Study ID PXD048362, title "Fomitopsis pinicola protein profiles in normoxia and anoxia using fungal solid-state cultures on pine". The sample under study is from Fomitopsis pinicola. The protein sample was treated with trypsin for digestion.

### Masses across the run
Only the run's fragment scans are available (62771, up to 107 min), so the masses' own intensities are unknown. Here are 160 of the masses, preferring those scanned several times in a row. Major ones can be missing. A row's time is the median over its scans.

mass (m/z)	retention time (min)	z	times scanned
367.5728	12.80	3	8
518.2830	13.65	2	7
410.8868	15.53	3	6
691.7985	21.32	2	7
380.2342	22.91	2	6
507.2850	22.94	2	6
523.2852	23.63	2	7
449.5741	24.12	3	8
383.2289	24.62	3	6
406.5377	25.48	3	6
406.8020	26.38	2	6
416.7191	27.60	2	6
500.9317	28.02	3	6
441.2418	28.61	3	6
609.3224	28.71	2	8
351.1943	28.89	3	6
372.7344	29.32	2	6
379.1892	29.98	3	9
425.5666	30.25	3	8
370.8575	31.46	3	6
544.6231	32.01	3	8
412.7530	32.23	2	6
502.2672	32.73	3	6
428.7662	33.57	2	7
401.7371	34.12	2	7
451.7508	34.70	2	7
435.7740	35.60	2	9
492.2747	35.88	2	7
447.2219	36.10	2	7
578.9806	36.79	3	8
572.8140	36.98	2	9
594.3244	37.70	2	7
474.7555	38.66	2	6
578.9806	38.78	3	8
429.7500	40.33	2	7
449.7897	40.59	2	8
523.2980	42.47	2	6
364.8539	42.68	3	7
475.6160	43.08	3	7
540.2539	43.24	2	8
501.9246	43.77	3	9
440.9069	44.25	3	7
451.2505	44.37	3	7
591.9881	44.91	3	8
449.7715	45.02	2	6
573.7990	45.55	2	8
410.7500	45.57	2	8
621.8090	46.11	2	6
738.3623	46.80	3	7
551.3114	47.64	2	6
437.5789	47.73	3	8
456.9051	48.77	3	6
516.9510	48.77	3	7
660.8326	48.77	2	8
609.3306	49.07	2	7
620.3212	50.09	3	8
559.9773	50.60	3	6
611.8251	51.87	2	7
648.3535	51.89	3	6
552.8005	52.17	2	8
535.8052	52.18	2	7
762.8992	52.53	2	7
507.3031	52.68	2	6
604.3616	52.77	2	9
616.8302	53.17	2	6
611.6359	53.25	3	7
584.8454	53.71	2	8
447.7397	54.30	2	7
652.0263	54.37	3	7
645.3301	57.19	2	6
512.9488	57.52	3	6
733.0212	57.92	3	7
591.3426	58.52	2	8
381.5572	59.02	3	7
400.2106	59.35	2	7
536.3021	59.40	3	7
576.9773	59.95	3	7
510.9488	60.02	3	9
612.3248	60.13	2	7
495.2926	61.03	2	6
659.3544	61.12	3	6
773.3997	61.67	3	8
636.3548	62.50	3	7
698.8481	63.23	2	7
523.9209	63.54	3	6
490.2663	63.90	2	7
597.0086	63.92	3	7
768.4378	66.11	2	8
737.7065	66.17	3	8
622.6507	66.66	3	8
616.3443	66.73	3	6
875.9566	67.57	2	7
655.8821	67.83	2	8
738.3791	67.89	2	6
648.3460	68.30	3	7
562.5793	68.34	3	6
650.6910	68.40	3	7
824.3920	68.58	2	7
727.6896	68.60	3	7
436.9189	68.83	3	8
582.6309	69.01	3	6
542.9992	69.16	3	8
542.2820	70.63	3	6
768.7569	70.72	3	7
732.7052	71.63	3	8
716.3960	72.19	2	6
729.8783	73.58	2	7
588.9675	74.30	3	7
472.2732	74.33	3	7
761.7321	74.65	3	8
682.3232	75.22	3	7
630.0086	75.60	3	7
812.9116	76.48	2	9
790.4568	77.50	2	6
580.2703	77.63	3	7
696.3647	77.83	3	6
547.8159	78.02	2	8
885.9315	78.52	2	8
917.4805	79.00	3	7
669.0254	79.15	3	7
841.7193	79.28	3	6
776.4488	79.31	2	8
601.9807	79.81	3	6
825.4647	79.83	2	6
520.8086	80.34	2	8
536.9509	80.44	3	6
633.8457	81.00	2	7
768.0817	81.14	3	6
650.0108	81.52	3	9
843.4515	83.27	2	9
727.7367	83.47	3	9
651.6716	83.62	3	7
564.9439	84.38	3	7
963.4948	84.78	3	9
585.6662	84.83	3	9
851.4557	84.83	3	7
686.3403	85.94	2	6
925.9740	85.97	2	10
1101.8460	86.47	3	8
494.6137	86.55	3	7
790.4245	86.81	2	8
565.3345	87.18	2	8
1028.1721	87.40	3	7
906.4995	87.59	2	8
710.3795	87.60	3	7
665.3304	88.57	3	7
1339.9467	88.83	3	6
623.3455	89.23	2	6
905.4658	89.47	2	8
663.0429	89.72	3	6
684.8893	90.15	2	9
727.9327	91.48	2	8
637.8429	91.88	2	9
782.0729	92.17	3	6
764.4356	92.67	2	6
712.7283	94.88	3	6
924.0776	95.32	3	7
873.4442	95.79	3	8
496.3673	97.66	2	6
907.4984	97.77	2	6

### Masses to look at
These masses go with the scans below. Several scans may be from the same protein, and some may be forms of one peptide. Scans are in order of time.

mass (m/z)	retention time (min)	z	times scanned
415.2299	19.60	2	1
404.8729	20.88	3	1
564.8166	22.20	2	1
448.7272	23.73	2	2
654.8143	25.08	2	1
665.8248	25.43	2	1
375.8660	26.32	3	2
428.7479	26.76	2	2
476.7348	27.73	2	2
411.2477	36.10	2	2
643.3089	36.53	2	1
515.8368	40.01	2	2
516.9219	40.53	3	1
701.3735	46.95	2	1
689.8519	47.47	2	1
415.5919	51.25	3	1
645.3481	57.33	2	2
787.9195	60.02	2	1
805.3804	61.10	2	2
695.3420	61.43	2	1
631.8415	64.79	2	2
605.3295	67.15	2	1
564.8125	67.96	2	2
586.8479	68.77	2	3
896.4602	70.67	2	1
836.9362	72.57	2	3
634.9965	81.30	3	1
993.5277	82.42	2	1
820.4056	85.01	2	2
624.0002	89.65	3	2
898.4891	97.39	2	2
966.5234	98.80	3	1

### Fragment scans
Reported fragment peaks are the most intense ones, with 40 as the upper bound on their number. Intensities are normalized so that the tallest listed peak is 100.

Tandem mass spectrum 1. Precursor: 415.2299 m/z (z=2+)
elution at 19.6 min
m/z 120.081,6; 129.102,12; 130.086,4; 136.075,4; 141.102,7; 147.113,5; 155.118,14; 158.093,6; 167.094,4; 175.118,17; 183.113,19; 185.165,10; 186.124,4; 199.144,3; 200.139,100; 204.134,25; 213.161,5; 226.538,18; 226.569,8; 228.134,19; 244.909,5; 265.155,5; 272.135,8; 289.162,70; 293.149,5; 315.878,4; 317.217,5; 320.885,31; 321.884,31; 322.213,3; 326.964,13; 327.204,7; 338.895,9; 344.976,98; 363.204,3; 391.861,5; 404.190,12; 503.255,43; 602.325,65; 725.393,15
Assigned peaks: 175.118: y_1+, 289.162: y_2+, 404.190: y_3+, 503.255: y_4+, 602.325: y_5+, 228.134: b_2+, 327.204: b_3+, 158.093: y_1-NH3+, 272.135: y_2-NH3+, 293.149: y_5-NH3++, 200.139: a_2+, 185.165: LV-CO internal, 199.144: VV internal, 213.161: LV internal
Call: NLVVDNR - confident
Protein: T-complex protein 1 subunit epsilon (FOMPIDRAFT_1120404, S8FIX6, Fomitopsis schrenkii)

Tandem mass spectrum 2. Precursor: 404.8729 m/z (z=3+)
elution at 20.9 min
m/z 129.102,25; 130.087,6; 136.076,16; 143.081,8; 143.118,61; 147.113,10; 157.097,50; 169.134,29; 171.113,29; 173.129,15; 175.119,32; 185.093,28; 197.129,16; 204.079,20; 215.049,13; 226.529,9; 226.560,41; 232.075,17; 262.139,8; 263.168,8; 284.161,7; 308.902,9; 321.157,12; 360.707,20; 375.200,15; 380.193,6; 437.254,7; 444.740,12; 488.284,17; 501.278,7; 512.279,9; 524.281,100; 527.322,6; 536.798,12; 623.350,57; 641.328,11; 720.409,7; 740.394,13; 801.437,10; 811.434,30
Assigned peaks: 147.113: y_1+, 262.139: y_2+, 512.279: y_4+, 641.328: y_5+, 740.394: y_6+, 811.434: y_7+, 232.075: b_2+, 129.102: y_1-H2O+, 130.087: y_1-NH3+, 204.079: a_2+
Call: AC[+57.0215]AVAVEHLDK - confident
Protein: T-complex protein 1 subunit epsilon (FOMPIDRAFT_1120404, S8FIX6, Fomitopsis schrenkii)

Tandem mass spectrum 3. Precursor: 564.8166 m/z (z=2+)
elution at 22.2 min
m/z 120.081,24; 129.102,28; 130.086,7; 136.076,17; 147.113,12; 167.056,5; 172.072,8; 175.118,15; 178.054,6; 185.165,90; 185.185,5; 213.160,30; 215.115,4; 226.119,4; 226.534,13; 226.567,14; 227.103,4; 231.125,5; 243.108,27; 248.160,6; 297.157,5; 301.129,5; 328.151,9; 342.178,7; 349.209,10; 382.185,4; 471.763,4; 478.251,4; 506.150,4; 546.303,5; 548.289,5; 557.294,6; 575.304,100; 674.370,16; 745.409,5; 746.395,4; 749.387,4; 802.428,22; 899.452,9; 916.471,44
Assigned peaks: 147.113: y_1+, 248.160: y_2+, 349.209: y_3+, 478.251: y_4+, 575.304: y_5+, 674.370: y_6+, 745.409: y_7+, 802.428: y_8+, 916.471: y_9+, 213.160: b_2+, 129.102: y_1-H2O+, 130.086: y_1-NH3+, 557.294: y_5-H2O+, 899.452: y_9-NH3+, 185.165: a_2+, 172.072: NG internal, 227.103: PE internal, 243.108: NGA internal, 328.151: PET internal, 342.178: VNGA internal
Call: LVNGAVPETTK - confident
Protein: Aldehyde dehydrogenase (FOMPIDRAFT_1055749, S8F429, Fomitopsis schrenkii)

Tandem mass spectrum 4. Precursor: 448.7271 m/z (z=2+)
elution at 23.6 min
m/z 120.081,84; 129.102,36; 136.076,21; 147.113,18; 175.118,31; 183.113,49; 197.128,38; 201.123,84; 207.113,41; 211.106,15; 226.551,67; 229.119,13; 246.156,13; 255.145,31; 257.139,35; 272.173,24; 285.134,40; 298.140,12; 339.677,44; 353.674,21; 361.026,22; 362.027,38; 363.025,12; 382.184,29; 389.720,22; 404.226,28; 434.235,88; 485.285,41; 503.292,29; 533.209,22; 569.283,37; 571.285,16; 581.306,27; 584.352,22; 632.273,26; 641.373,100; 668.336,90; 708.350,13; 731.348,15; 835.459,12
Assigned peaks: 175.118: y_1+, 434.235: y_4+, 581.306: y_5+, 668.336: y_6+, 229.119: b_2+, 211.106: b_2-H2O+, 298.140: b_3-H2O+, 201.123: a_2+, 120.081: imm(F)
Call: EVSFGTTR - confident
Protein: T-complex protein 1 subunit epsilon (FOMPIDRAFT_1120404, S8FIX6, Fomitopsis schrenkii)
Apparently also in the isolation window: HFLNGHGVNVPR (3+), giving 272.173: y_2+, 285.134: b_2+, 485.285: y_4+, 569.283: b_5+, 584.352: y_5+, 641.373: y_6+, 835.459: y_8+

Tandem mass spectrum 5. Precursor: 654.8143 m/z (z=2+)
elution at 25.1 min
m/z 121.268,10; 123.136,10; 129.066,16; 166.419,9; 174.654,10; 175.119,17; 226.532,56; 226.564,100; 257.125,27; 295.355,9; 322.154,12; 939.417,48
Assigned peaks: 175.119: y_1+, 939.417: y_9+, 129.066: b_2+, 257.125: b_3+
Call: GAQISSTGDSMVR - fairly confident
Protein: DUF453-domain-containing protein (FOMPIDRAFT_1029683, S8FJW0, Fomitopsis schrenkii)

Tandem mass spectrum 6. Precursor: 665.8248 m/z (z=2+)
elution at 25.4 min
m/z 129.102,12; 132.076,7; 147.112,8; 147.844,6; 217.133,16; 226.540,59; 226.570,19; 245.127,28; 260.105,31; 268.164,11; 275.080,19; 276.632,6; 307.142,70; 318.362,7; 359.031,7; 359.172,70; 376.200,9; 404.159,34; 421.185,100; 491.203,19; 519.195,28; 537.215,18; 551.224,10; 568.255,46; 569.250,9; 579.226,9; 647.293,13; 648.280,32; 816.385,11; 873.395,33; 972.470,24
Assigned peaks: 816.385: y_7+, 873.395: y_8+, 972.470: y_9+, 260.105: b_2+, 359.172: b_3+
Call: VC[+57.0215]VVGPASEEQR - fairly confident
Protein: DUF453-domain-containing protein (FOMPIDRAFT_1029683, S8FJW0, Fomitopsis schrenkii)

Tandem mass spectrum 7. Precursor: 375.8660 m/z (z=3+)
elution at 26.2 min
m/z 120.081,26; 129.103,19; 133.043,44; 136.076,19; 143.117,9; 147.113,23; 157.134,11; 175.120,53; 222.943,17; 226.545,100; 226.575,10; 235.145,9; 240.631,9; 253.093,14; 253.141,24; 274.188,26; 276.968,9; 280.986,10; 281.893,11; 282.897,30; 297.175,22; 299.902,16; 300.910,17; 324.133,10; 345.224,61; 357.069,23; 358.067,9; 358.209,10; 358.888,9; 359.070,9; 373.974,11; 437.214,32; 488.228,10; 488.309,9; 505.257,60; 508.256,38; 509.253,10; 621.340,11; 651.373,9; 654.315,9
Assigned peaks: 175.120: y_1+, 274.188: y_2+, 345.224: y_3+, 505.257: y_4+, 437.214: b_4+, 508.256: b_5+, 621.340: b_6+, 488.228: y_4-NH3+, 157.134: a_2+, 324.133: HDA internal, 133.043: imm(C(cam))
Call: ALHDALC[+57.0215]AVR - confident
Protein: T-complex protein 1 subunit epsilon (FOMPIDRAFT_1120404, S8FIX6, Fomitopsis schrenkii)

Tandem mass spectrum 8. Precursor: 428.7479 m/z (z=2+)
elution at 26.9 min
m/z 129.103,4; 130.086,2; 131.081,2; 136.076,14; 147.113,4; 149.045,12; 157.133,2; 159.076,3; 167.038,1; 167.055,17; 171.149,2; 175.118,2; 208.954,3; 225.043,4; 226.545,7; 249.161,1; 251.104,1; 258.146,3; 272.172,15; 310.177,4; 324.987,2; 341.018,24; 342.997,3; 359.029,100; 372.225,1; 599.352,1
Assigned peaks: 175.118: y_1+, 272.172: y_2+, 599.352: y_5+, 159.076: b_2+, 258.146: b_3+, 131.081: a_2+
Call: SAVVIDPR - fairly confident
Protein: Aldehyde dehydrogenase (FOMPIDRAFT_1055749, S8F429, Fomitopsis schrenkii)

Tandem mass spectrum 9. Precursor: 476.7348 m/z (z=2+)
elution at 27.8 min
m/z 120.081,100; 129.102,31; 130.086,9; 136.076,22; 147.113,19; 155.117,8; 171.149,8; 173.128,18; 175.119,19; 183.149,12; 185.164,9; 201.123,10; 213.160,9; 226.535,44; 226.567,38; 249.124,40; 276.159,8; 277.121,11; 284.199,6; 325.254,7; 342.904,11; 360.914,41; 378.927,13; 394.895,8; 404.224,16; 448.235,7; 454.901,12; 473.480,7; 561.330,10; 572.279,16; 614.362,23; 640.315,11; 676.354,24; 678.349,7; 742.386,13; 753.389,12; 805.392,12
Assigned peaks: 147.113: y_1+, 276.159: y_2+, 448.235: y_4+, 561.330: y_5+, 676.354: y_6+, 805.392: y_7+, 277.121: b_2+, 129.102: y_1-H2O+, 130.086: y_1-NH3+, 249.124: a_2+, 120.081: imm(F)
Call: FEDLTAEK - confident
Protein: T-complex protein 1 subunit epsilon (FOMPIDRAFT_1120404, S8FIX6, Fomitopsis schrenkii)

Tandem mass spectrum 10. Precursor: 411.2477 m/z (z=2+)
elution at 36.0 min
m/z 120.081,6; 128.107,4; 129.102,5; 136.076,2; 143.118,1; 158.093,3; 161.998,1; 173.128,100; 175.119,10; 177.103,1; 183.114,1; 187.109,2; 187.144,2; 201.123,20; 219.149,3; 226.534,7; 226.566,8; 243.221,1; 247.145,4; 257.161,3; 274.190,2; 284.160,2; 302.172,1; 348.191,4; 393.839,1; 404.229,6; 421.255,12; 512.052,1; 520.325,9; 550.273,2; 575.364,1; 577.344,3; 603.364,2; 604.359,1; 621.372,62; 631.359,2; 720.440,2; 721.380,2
Assigned peaks: 175.119: y_1+, 274.190: y_2+, 421.255: y_3+, 520.325: y_4+, 621.372: y_5+, 720.440: y_6+, 201.123: b_2+, 302.172: b_3+, 158.093: y_1-NH3+, 257.161: y_2-NH3+, 404.229: y_3-NH3+, 603.364: y_5-H2O+, 183.114: b_2-H2O+, 284.160: b_3-H2O+, 173.128: a_2+, 219.149: VF-CO internal, 247.145: VF internal, 348.191: TVF internal, 120.081: imm(F)
Call: TVTVFVR - confident
Protein: T-complex protein 1 subunit epsilon (FOMPIDRAFT_1120404, S8FIX6, Fomitopsis schrenkii)

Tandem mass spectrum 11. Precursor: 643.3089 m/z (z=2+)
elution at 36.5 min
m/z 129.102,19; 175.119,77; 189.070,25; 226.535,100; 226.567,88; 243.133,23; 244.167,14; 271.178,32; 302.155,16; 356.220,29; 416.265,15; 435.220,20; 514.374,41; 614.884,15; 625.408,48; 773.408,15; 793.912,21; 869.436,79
Assigned peaks: 244.167: y_2+, 869.436: y_8+, 435.220: y_8++, 189.070: b_2+, 302.155: b_3+, 129.102: y_1-H2O+
Call: MGLDPEAEAQPK - fairly confident
Protein: DUF453-domain-containing protein (FOMPIDRAFT_1029683, S8FJW0, Fomitopsis schrenkii)

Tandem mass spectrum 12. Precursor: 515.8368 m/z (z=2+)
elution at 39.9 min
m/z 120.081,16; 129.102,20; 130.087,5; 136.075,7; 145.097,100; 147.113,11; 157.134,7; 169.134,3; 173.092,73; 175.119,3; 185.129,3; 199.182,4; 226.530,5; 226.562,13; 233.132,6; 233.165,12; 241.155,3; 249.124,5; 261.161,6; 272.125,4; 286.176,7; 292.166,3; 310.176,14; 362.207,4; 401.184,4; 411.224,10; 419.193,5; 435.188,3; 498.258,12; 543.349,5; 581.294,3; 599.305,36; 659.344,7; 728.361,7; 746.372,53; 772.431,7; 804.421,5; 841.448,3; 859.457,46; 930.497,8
Assigned peaks: 147.113: y_1+, 543.349: y_5+, 129.102: y_1-H2O+, 130.087: y_1-NH3+, 120.081: imm(F)
Call: KFIVPTVVK - fairly confident
Protein: Aldehyde dehydrogenase (FOMPIDRAFT_1055749, S8F429, Fomitopsis schrenkii)
Apparently also in the isolation window: TALFTSTYK (2+), giving 173.092: b_2+, 286.176: b_3+, 310.176: y_2+, 411.224: y_3+, 498.258: y_4+, 599.305: y_5+, 746.372: y_6+, 859.457: y_7+, 930.497: y_8+

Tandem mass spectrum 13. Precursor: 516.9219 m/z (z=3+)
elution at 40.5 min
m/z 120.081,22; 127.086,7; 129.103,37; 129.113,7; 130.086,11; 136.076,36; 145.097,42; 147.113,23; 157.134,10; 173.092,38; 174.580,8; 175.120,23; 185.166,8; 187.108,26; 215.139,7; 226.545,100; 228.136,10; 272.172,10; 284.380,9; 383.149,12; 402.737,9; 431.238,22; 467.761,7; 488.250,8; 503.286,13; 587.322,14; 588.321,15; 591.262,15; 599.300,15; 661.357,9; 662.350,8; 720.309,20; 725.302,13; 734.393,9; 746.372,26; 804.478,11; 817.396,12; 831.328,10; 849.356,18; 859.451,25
Assigned peaks: 175.120: y_1+, 431.238: y_4+, 591.262: y_5+, 720.309: y_6+, 849.356: y_7+, 488.250: b_4+, 587.322: b_5+, 831.328: y_7-H2O+, 129.113: imm(R)
Call: DKMLVIEEC[+57.0215]ANAR - confident
Protein: T-complex protein 1 subunit epsilon (FOMPIDRAFT_1120404, S8FIX6, Fomitopsis schrenkii)

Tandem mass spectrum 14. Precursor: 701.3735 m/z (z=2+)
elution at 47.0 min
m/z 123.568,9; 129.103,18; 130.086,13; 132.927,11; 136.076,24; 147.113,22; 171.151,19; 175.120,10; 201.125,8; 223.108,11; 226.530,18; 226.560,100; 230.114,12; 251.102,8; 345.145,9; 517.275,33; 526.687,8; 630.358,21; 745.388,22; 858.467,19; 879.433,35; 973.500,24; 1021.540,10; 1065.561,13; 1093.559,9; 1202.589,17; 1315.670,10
Assigned peaks: 175.120: y_1+, 517.275: y_5+, 630.358: y_6+, 745.388: y_7+, 858.467: y_8+, 973.500: y_9+, 1202.589: y_11+, 171.151: a_2+
Call: VVTQDLDLPSSAR picked at isotope +1 - confident
Protein: Cryptic loci regulator 2 N-terminal domain-containing protein (FOMPIDRAFT_1049508, S8FR59, Fomitopsis schrenkii)

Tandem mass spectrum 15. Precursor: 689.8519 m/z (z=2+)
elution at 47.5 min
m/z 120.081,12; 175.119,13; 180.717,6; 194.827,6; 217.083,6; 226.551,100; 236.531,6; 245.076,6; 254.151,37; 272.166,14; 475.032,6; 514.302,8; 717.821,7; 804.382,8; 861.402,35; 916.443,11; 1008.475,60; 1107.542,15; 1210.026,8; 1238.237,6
Assigned peaks: 175.119: y_1+, 804.382: y_7+, 861.402: y_8+, 1008.475: y_9+, 1107.542: y_10+, 254.151: b_3-H2O+, 217.083: DT internal, 120.081: imm(F)
Call: GTIVFGGQVDTER - fairly confident
Protein: Aldehyde dehydrogenase (FOMPIDRAFT_1055749, S8F429, Fomitopsis schrenkii)

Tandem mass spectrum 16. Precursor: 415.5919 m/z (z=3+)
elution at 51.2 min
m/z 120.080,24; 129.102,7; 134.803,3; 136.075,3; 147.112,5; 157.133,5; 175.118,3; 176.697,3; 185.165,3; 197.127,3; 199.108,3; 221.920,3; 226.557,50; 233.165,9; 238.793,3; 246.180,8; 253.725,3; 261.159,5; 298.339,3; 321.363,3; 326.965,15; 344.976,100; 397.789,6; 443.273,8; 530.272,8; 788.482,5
Assigned peaks: 147.112: y_1+, 246.180: y_2+, 788.482: y_7+, 443.273: y_8++, 261.159: b_2+, 129.102: y_1-H2O+, 233.165: a_2+, 120.080: imm(F)
Call: FIVPTVVKDVK - fairly confident
Protein: Aldehyde dehydrogenase (FOMPIDRAFT_1055749, S8F429, Fomitopsis schrenkii)

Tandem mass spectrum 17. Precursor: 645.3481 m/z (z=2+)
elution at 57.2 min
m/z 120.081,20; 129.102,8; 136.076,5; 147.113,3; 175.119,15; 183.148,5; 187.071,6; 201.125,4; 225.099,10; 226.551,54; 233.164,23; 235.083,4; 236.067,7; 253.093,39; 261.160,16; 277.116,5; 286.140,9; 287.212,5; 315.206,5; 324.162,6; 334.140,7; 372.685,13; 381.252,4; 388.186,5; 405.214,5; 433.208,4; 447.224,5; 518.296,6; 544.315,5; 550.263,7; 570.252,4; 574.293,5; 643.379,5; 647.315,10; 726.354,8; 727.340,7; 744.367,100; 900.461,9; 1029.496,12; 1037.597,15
Assigned peaks: 147.113: y_1+, 1037.597: y_9+, 253.093: b_2+, 129.102: y_1-H2O+, 235.083: b_2-H2O+, 225.099: a_2+, 120.081: imm(F), 136.076: imm(Y)
Call: DHPLAVYVFTK - tentative
Protein: Aldehyde dehydrogenase (FOMPIDRAFT_1055749, S8F429, Fomitopsis schrenkii), if the peptide is right
Apparently also in the isolation window: LFEGVPPPYDR (2+), giving 175.119: y_1+, 261.160: b_2+, 447.224: b_4+, 550.263: y_4+, 647.315: y_5+, 744.367: y_6+, 900.461: y_8+, 1029.496: y_9+

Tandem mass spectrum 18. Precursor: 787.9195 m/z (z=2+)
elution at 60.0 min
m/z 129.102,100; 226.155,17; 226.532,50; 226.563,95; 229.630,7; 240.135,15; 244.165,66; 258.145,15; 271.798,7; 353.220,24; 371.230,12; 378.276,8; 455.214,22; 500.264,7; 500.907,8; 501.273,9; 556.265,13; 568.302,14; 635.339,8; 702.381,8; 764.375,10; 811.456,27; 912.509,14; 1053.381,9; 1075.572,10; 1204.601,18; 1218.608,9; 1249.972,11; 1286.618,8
Assigned peaks: 244.165: y_2+, 811.456: y_7+, 912.509: y_8+, 1075.572: y_9+, 1204.601: y_10+, 258.145: b_2+, 371.230: b_3+, 500.264: b_4+, 764.375: b_6+, 1218.608: b_10+, 129.102: y_1-H2O+, 226.155: y_2-H2O+, 240.135: b_2-H2O+, 353.220: b_3-H2O+, 455.214: PVEE internal
Call: [+42.0106]-SKLEYTPVEEIPK - confident
Protein: Aldehyde dehydrogenase (FOMPIDRAFT_1055749, S8F429, Fomitopsis schrenkii)

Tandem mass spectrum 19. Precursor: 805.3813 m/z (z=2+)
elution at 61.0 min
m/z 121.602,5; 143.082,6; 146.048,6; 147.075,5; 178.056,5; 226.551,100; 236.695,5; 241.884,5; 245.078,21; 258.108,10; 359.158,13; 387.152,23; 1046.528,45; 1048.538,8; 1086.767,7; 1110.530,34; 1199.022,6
Assigned peaks: 1110.530: y_9+, 143.082: b_2+, 258.108: b_3+, 387.152: b_4+, 1046.528: y_9-CH4SO+, 359.158: a_4+
Call: AADEIPSIEQYAM[+15.9949]R - fairly confident
Protein: T-complex protein 1 subunit epsilon (FOMPIDRAFT_1120404, S8FIX6, Fomitopsis schrenkii)

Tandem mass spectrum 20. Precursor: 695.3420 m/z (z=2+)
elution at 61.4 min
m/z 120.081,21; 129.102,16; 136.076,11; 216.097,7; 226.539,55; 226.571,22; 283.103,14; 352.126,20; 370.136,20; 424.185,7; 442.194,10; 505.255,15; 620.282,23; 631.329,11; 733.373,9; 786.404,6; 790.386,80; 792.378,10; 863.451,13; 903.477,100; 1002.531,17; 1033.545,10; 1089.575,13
Assigned peaks: 505.255: y_4+, 620.282: y_5+, 733.373: y_6+, 790.386: y_7+, 903.477: y_8+, 1002.531: y_9+, 1089.575: y_10+, 283.103: b_3-H2O+, 370.136: b_4-H2O+
Call: EGNSVLGIDC[+57.0215]LGR - confident
Protein: T-complex protein 1 subunit epsilon (FOMPIDRAFT_1120404, S8FIX6, Fomitopsis schrenkii)

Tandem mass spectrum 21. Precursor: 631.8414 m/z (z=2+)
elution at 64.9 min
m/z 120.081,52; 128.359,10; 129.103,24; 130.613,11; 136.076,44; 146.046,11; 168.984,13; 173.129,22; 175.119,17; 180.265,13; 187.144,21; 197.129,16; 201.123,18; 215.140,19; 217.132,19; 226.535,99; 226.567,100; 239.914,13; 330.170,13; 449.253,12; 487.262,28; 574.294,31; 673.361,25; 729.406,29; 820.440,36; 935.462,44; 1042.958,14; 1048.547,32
Assigned peaks: 175.119: y_1+, 487.262: y_5+, 574.294: y_6+, 673.361: y_7+, 820.440: y_8+, 935.462: y_9+, 1048.547: y_10+, 215.140: b_2+, 197.129: b_2-H2O+, 187.144: a_2+, 120.081: imm(F)
Call: ITLDFVSPSGAR - confident
Protein: DUF453-domain-containing protein (FOMPIDRAFT_1029683, S8FJW0, Fomitopsis schrenkii)

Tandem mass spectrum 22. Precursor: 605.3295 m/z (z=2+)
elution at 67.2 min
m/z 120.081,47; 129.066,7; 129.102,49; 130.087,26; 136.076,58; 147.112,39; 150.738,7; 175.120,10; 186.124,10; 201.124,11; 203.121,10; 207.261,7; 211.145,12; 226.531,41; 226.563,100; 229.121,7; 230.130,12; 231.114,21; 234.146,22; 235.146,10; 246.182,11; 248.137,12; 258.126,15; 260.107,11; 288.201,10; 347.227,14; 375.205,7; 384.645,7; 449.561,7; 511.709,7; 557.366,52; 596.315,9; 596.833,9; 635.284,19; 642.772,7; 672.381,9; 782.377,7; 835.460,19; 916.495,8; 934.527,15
Assigned peaks: 147.112: y_1+, 234.146: y_2+, 347.227: y_3+, 557.366: y_5+, 672.381: y_6+, 835.460: y_7+, 934.527: y_8+, 375.205: b_3+, 129.102: y_1-H2O+, 130.087: y_1-NH3+, 258.126: b_2-H2O+, 635.284: b_5-H2O+, 248.137: a_2+, 596.315: precursor-H2O++, 201.124: IS internal, 211.145: PL internal, 120.081: imm(F), 136.076: imm(Y)
Call: QFVYDPLISK - confident
Protein: T-complex protein 1 subunit epsilon (FOMPIDRAFT_1120404, S8FIX6, Fomitopsis schrenkii)

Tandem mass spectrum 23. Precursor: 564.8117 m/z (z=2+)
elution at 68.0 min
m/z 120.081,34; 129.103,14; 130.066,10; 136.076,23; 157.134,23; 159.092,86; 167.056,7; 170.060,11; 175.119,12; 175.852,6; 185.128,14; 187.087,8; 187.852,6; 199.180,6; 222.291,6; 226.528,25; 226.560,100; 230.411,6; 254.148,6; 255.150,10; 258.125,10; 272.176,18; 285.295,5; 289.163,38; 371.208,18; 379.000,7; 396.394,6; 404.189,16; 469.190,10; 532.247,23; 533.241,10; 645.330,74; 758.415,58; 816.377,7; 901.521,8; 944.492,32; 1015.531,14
Assigned peaks: 175.119: y_1+, 289.163: y_2+, 404.189: y_3+, 532.247: y_4+, 645.330: y_5+, 758.415: y_6+, 944.492: y_7+, 1015.531: y_8+, 185.128: b_2+, 371.208: b_3+, 157.134: a_2+, 258.125: AW internal, 159.092: imm(W)
Call: LAWLLQDNR - confident
Protein: Aldehyde dehydrogenase (FOMPIDRAFT_1055749, S8F429, Fomitopsis schrenkii)

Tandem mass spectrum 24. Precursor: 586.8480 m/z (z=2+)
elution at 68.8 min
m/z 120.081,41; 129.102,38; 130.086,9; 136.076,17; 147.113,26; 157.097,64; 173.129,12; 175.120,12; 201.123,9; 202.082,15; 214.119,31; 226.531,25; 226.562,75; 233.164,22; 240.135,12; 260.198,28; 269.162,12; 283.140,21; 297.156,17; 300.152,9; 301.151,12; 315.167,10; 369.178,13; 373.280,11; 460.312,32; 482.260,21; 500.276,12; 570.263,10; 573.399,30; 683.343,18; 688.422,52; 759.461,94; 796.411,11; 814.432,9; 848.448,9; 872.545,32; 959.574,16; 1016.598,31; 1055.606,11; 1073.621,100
Assigned peaks: 147.113: y_1+, 260.198: y_2+, 373.280: y_3+, 460.312: y_4+, 573.399: y_5+, 688.422: y_6+, 759.461: y_7+, 872.545: y_8+, 959.574: y_9+, 1016.598: y_10+, 1073.621: y_11+, 157.097: b_2+, 214.119: b_3+, 301.151: b_4+, 130.086: y_1-NH3+, 1055.606: y_11-H2O+, 283.140: b_4-H2O+, 129.102: a_2+, 173.129: SL-CO internal, 201.123: SL internal, 202.082: GGS internal, 315.167: GGSL internal
Call: VGGSLADISLIK - confident
Protein: T-complex protein 1 subunit epsilon (FOMPIDRAFT_1120404, S8FIX6, Fomitopsis schrenkii)

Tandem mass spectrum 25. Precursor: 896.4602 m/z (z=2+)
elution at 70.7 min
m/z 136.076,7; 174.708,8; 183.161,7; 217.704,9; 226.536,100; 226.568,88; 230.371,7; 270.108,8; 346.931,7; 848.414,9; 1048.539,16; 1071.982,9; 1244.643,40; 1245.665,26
Assigned peaks: 848.414: y_8+, 1048.539: y_10+, 1244.643: y_12+
Call: IDATFPVTVDGETVTAR - tentative
Protein: DUF453-domain-containing protein (FOMPIDRAFT_1029683, S8FJW0, Fomitopsis schrenkii), if the peptide is right

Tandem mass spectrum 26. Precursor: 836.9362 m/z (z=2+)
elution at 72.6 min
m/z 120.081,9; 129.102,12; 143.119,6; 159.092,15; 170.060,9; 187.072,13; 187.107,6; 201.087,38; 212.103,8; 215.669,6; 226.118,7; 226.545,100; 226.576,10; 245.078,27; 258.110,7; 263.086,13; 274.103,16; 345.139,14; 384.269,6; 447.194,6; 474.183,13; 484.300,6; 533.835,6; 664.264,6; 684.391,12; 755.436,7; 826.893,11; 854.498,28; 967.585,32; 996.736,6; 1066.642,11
Assigned peaks: 263.086: y_2+, 755.436: b_7+, 854.498: b_8+, 967.585: b_9+, 484.300: b_9++, 1066.642: b_10+, 533.835: b_10++, 245.078: y_2-H2O+, 143.119: a_2+, 258.110: GEA internal, 274.103: SGE internal, 345.139: SGEA internal
Call: AVLKIDDVIVSGEAED - fairly confident
Protein: T-complex protein 1 subunit epsilon (FOMPIDRAFT_1120404, S8FIX6, Fomitopsis schrenkii)

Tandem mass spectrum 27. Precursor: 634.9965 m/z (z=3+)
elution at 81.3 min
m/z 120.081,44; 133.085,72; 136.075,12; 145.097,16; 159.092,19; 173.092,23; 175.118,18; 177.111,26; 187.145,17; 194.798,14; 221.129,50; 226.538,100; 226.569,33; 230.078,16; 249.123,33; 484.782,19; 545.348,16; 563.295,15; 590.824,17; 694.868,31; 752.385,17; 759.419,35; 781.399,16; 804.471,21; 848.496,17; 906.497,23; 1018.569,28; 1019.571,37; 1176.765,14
Assigned peaks: 175.118: y_1+, 563.295: y_5+, 804.471: y_7+, 1018.569: y_9+, 694.868: y_12++, 173.092: b_2+, 145.097: a_2+, 159.092: imm(W)
Call: ATIDNPSWVDKLLMSGR - fairly confident
Protein: Aldehyde dehydrogenase (FOMPIDRAFT_1055749, S8F429, Fomitopsis schrenkii)

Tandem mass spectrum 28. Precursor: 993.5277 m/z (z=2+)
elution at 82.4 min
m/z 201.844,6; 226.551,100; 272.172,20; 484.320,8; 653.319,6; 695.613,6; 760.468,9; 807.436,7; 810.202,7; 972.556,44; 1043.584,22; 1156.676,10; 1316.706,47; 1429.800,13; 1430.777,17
Assigned peaks: 272.172: y_2+, 484.320: y_4+, 760.468: y_6+, 972.556: y_8+, 1043.584: y_9+, 1156.676: y_10+, 1316.706: y_11+, 1429.800: y_12+, 653.319: b_7-NH3+
Call: VANSGQIC[+57.0215]LAPDYILVPR - fairly confident
Protein: Aldehyde dehydrogenase (FOMPIDRAFT_1055749, S8F429, Fomitopsis schrenkii)

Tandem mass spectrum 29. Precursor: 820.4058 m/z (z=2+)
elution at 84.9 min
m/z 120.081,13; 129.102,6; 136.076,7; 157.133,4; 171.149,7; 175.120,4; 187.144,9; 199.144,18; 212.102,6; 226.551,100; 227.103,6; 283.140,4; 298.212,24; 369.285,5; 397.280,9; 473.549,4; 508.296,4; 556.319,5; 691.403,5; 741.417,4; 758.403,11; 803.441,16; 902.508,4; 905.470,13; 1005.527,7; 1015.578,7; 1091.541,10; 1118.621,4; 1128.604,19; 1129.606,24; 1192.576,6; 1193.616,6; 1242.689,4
Assigned peaks: 175.120: y_1+, 556.319: y_5+, 758.403: y_7+, 905.470: y_8+, 1091.541: y_9+, 1192.576: y_10+, 120.081: imm(F)
Call: AAFSATWFAMNPAVR - fairly confident
Protein: Aldehyde dehydrogenase (FOMPIDRAFT_1055749, S8F429, Fomitopsis schrenkii)

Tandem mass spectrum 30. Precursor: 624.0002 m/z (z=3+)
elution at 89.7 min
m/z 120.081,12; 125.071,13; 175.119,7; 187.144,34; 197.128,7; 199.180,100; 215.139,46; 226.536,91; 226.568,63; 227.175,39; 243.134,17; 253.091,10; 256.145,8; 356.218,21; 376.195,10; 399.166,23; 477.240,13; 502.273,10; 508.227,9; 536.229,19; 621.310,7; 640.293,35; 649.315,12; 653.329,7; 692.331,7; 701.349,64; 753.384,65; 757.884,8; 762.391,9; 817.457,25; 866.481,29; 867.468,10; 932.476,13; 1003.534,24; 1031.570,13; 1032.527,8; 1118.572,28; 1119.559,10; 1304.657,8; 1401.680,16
Assigned peaks: 175.119: y_1+, 376.195: y_4+, 477.240: y_5+, 640.293: y_6+, 753.384: y_7+, 866.481: y_8+, 1003.534: y_9+, 502.273: y_9++, 1118.572: y_10+, 1304.657: y_11+, 1401.680: y_12+, 701.349: y_12++, 757.884: y_13++, 227.175: b_2+, 356.218: b_3+, 867.468: b_7+, 692.331: y_12-H2O++, 199.180: a_2+, 215.139: LE-CO internal, 243.134: LE internal, 253.091: DH internal, 399.166: PWD internal, 536.229: PWDH internal, 762.391: PWDHIL internal
Call: LLELPWDHILYTGSGR - confident
Protein: Aldehyde dehydrogenase (FOMPIDRAFT_1055749, S8F429, Fomitopsis schrenkii)

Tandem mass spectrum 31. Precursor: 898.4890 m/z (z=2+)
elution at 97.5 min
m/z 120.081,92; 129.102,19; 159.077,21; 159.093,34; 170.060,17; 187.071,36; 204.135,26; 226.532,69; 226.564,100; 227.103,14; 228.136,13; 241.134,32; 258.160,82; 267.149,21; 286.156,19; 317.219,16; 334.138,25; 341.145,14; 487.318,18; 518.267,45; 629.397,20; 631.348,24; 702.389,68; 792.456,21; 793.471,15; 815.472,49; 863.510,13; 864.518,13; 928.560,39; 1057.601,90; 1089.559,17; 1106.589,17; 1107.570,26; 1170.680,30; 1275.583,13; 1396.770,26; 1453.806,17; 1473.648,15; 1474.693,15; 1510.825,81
Assigned peaks: 518.267: y_5+, 631.348: y_6+, 702.389: y_7+, 815.472: y_8+, 928.560: y_9+, 1057.601: y_10+, 1170.680: y_11+, 1396.770: y_13+, 1453.806: y_14+, 1510.825: y_15+, 286.156: b_2+, 258.160: a_2+, 227.103: PE internal, 341.145: GGPE internal, 159.093: imm(W)
Call: WVGGPEIELIAIATNGR - confident
Protein: T-complex protein 1 subunit epsilon (FOMPIDRAFT_1120404, S8FIX6, Fomitopsis schrenkii)
Apparently also in the isolation window: GEFFQEASHLQQAINEAYAAGLIGK (3+), giving 187.071: b_2+, 204.135: y_2+, 317.219: y_3+, 334.138: b_3+, 629.397: y_7+, 792.456: y_8+, 1106.589: y_11+

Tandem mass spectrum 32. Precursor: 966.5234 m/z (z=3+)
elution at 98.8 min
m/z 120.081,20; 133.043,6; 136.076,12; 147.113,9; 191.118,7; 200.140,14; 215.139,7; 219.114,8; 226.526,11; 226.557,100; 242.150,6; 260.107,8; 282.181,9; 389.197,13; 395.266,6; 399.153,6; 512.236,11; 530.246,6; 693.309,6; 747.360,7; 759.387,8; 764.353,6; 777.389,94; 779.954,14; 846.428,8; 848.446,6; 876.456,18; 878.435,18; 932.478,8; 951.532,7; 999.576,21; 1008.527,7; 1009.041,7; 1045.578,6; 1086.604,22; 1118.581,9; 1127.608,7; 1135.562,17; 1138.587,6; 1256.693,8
Assigned peaks: 147.113: y_1+, 999.576: y_9+, 1086.604: y_10+, 1256.693: y_12+, 219.114: b_2+, 747.360: b_8+, 846.428: b_9+, 1127.608: b_12+, 191.118: a_2+, 282.181: PLA internal, 395.266: PLAL internal, 120.081: imm(F)
Call: AFASALDAVPLALAENSGLSPIETLAEVK - fairly confident
Protein: T-complex protein 1 subunit epsilon (FOMPIDRAFT_1120404, S8FIX6, Fomitopsis schrenkii)

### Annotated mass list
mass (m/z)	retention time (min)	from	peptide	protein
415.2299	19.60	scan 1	NLVVDNR	T-complex protein 1 subunit epsilon (S8FIX6)
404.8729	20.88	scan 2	AC[+57.0215]AVAVEHLDK	T-complex protein 1 subunit epsilon (S8FIX6)
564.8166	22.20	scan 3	LVNGAVPETTK	Aldehyde dehydrogenase (S8F429)
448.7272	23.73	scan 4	EVSFGTTR	T-complex protein 1 subunit epsilon (S8FIX6)
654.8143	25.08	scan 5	GAQISSTGDSMVR	DUF453-domain-containing protein (S8FJW0)
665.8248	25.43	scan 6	VC[+57.0215]VVGPASEEQR	DUF453-domain-containing protein (S8FJW0)
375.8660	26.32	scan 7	ALHDALC[+57.0215]AVR	T-complex protein 1 subunit epsilon (S8FIX6)
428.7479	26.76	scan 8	SAVVIDPR	Aldehyde dehydrogenase (S8F429)
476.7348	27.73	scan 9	FEDLTAEK	T-complex protein 1 subunit epsilon (S8FIX6)
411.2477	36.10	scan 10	TVTVFVR	T-complex protein 1 subunit epsilon (S8FIX6)
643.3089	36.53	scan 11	MGLDPEAEAQPK	DUF453-domain-containing protein (S8FJW0)
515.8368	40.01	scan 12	KFIVPTVVK	Aldehyde dehydrogenase (S8F429)
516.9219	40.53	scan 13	DKMLVIEEC[+57.0215]ANAR	T-complex protein 1 subunit epsilon (S8FIX6)
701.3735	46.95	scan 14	VVTQDLDLPSSAR picked at isotope +1	Cryptic loci regulator 2 N-terminal domain-containing protein (S8FR59)
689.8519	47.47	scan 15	GTIVFGGQVDTER	Aldehyde dehydrogenase (S8F429)
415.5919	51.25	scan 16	FIVPTVVKDVK	Aldehyde dehydrogenase (S8F429)
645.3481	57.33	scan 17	DHPLAVYVFTK (uncertain)	Aldehyde dehydrogenase (S8F429), if the peptide is right
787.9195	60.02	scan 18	[+42.0106]-SKLEYTPVEEIPK	Aldehyde dehydrogenase (S8F429)
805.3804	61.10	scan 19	AADEIPSIEQYAM[+15.9949]R	T-complex protein 1 subunit epsilon (S8FIX6)
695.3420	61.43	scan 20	EGNSVLGIDC[+57.0215]LGR	T-complex protein 1 subunit epsilon (S8FIX6)
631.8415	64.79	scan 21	ITLDFVSPSGAR	DUF453-domain-containing protein (S8FJW0)
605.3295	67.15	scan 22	QFVYDPLISK	T-complex protein 1 subunit epsilon (S8FIX6)
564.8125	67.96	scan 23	LAWLLQDNR	Aldehyde dehydrogenase (S8F429)
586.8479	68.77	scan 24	VGGSLADISLIK	T-complex protein 1 subunit epsilon (S8FIX6)
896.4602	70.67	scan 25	IDATFPVTVDGETVTAR (uncertain)	DUF453-domain-containing protein (S8FJW0), if the peptide is right
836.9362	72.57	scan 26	AVLKIDDVIVSGEAED	T-complex protein 1 subunit epsilon (S8FIX6)
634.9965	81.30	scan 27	ATIDNPSWVDKLLMSGR	Aldehyde dehydrogenase (S8F429)
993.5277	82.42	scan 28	VANSGQIC[+57.0215]LAPDYILVPR	Aldehyde dehydrogenase (S8F429)
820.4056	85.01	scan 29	AAFSATWFAMNPAVR	Aldehyde dehydrogenase (S8F429)
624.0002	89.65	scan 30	LLELPWDHILYTGSGR	Aldehyde dehydrogenase (S8F429)
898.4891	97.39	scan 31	WVGGPEIELIAIATNGR	T-complex protein 1 subunit epsilon (S8FIX6)
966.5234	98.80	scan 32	AFASALDAVPLALAENSGLSPIETLAEVK	T-complex protein 1 subunit epsilon (S8FIX6)

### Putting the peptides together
- Scans 1, 2, 4, 7, 9, 10, 13, 19, 20, 22, 24, 26, 31 and 32: 14 peptides of T-complex protein 1 subunit epsilon (FOMPIDRAFT_1120404, S8FIX6, Fomitopsis schrenkii). These scans cover residues 141-151, 216-227, 325-341, 346-353, 362-389, 402-418, 437-479, 485-497, 505-514 and 527-542 of its 542 residues.
- Scans 3, 8, 12, 15, 16, 18, 23, 27, 28, 29 and 30: 11 peptides of Aldehyde dehydrogenase (FOMPIDRAFT_1055749, S8F429, Fomitopsis schrenkii). These scans cover residues 2-14, 41-49, 95-109, 173-199, 223-230, 245-262, 313-337 and 439-455 of its 496 residues. Scan 17 may belong here too.
- Scans 5, 6, 11 and 21: 4 peptides of DUF453-domain-containing protein (FOMPIDRAFT_1029683, S8FJW0, Fomitopsis schrenkii). These scans cover residues 75-86, 190-201, 277-288 and 345-357 of its 395 residues. Scan 25 may belong here too.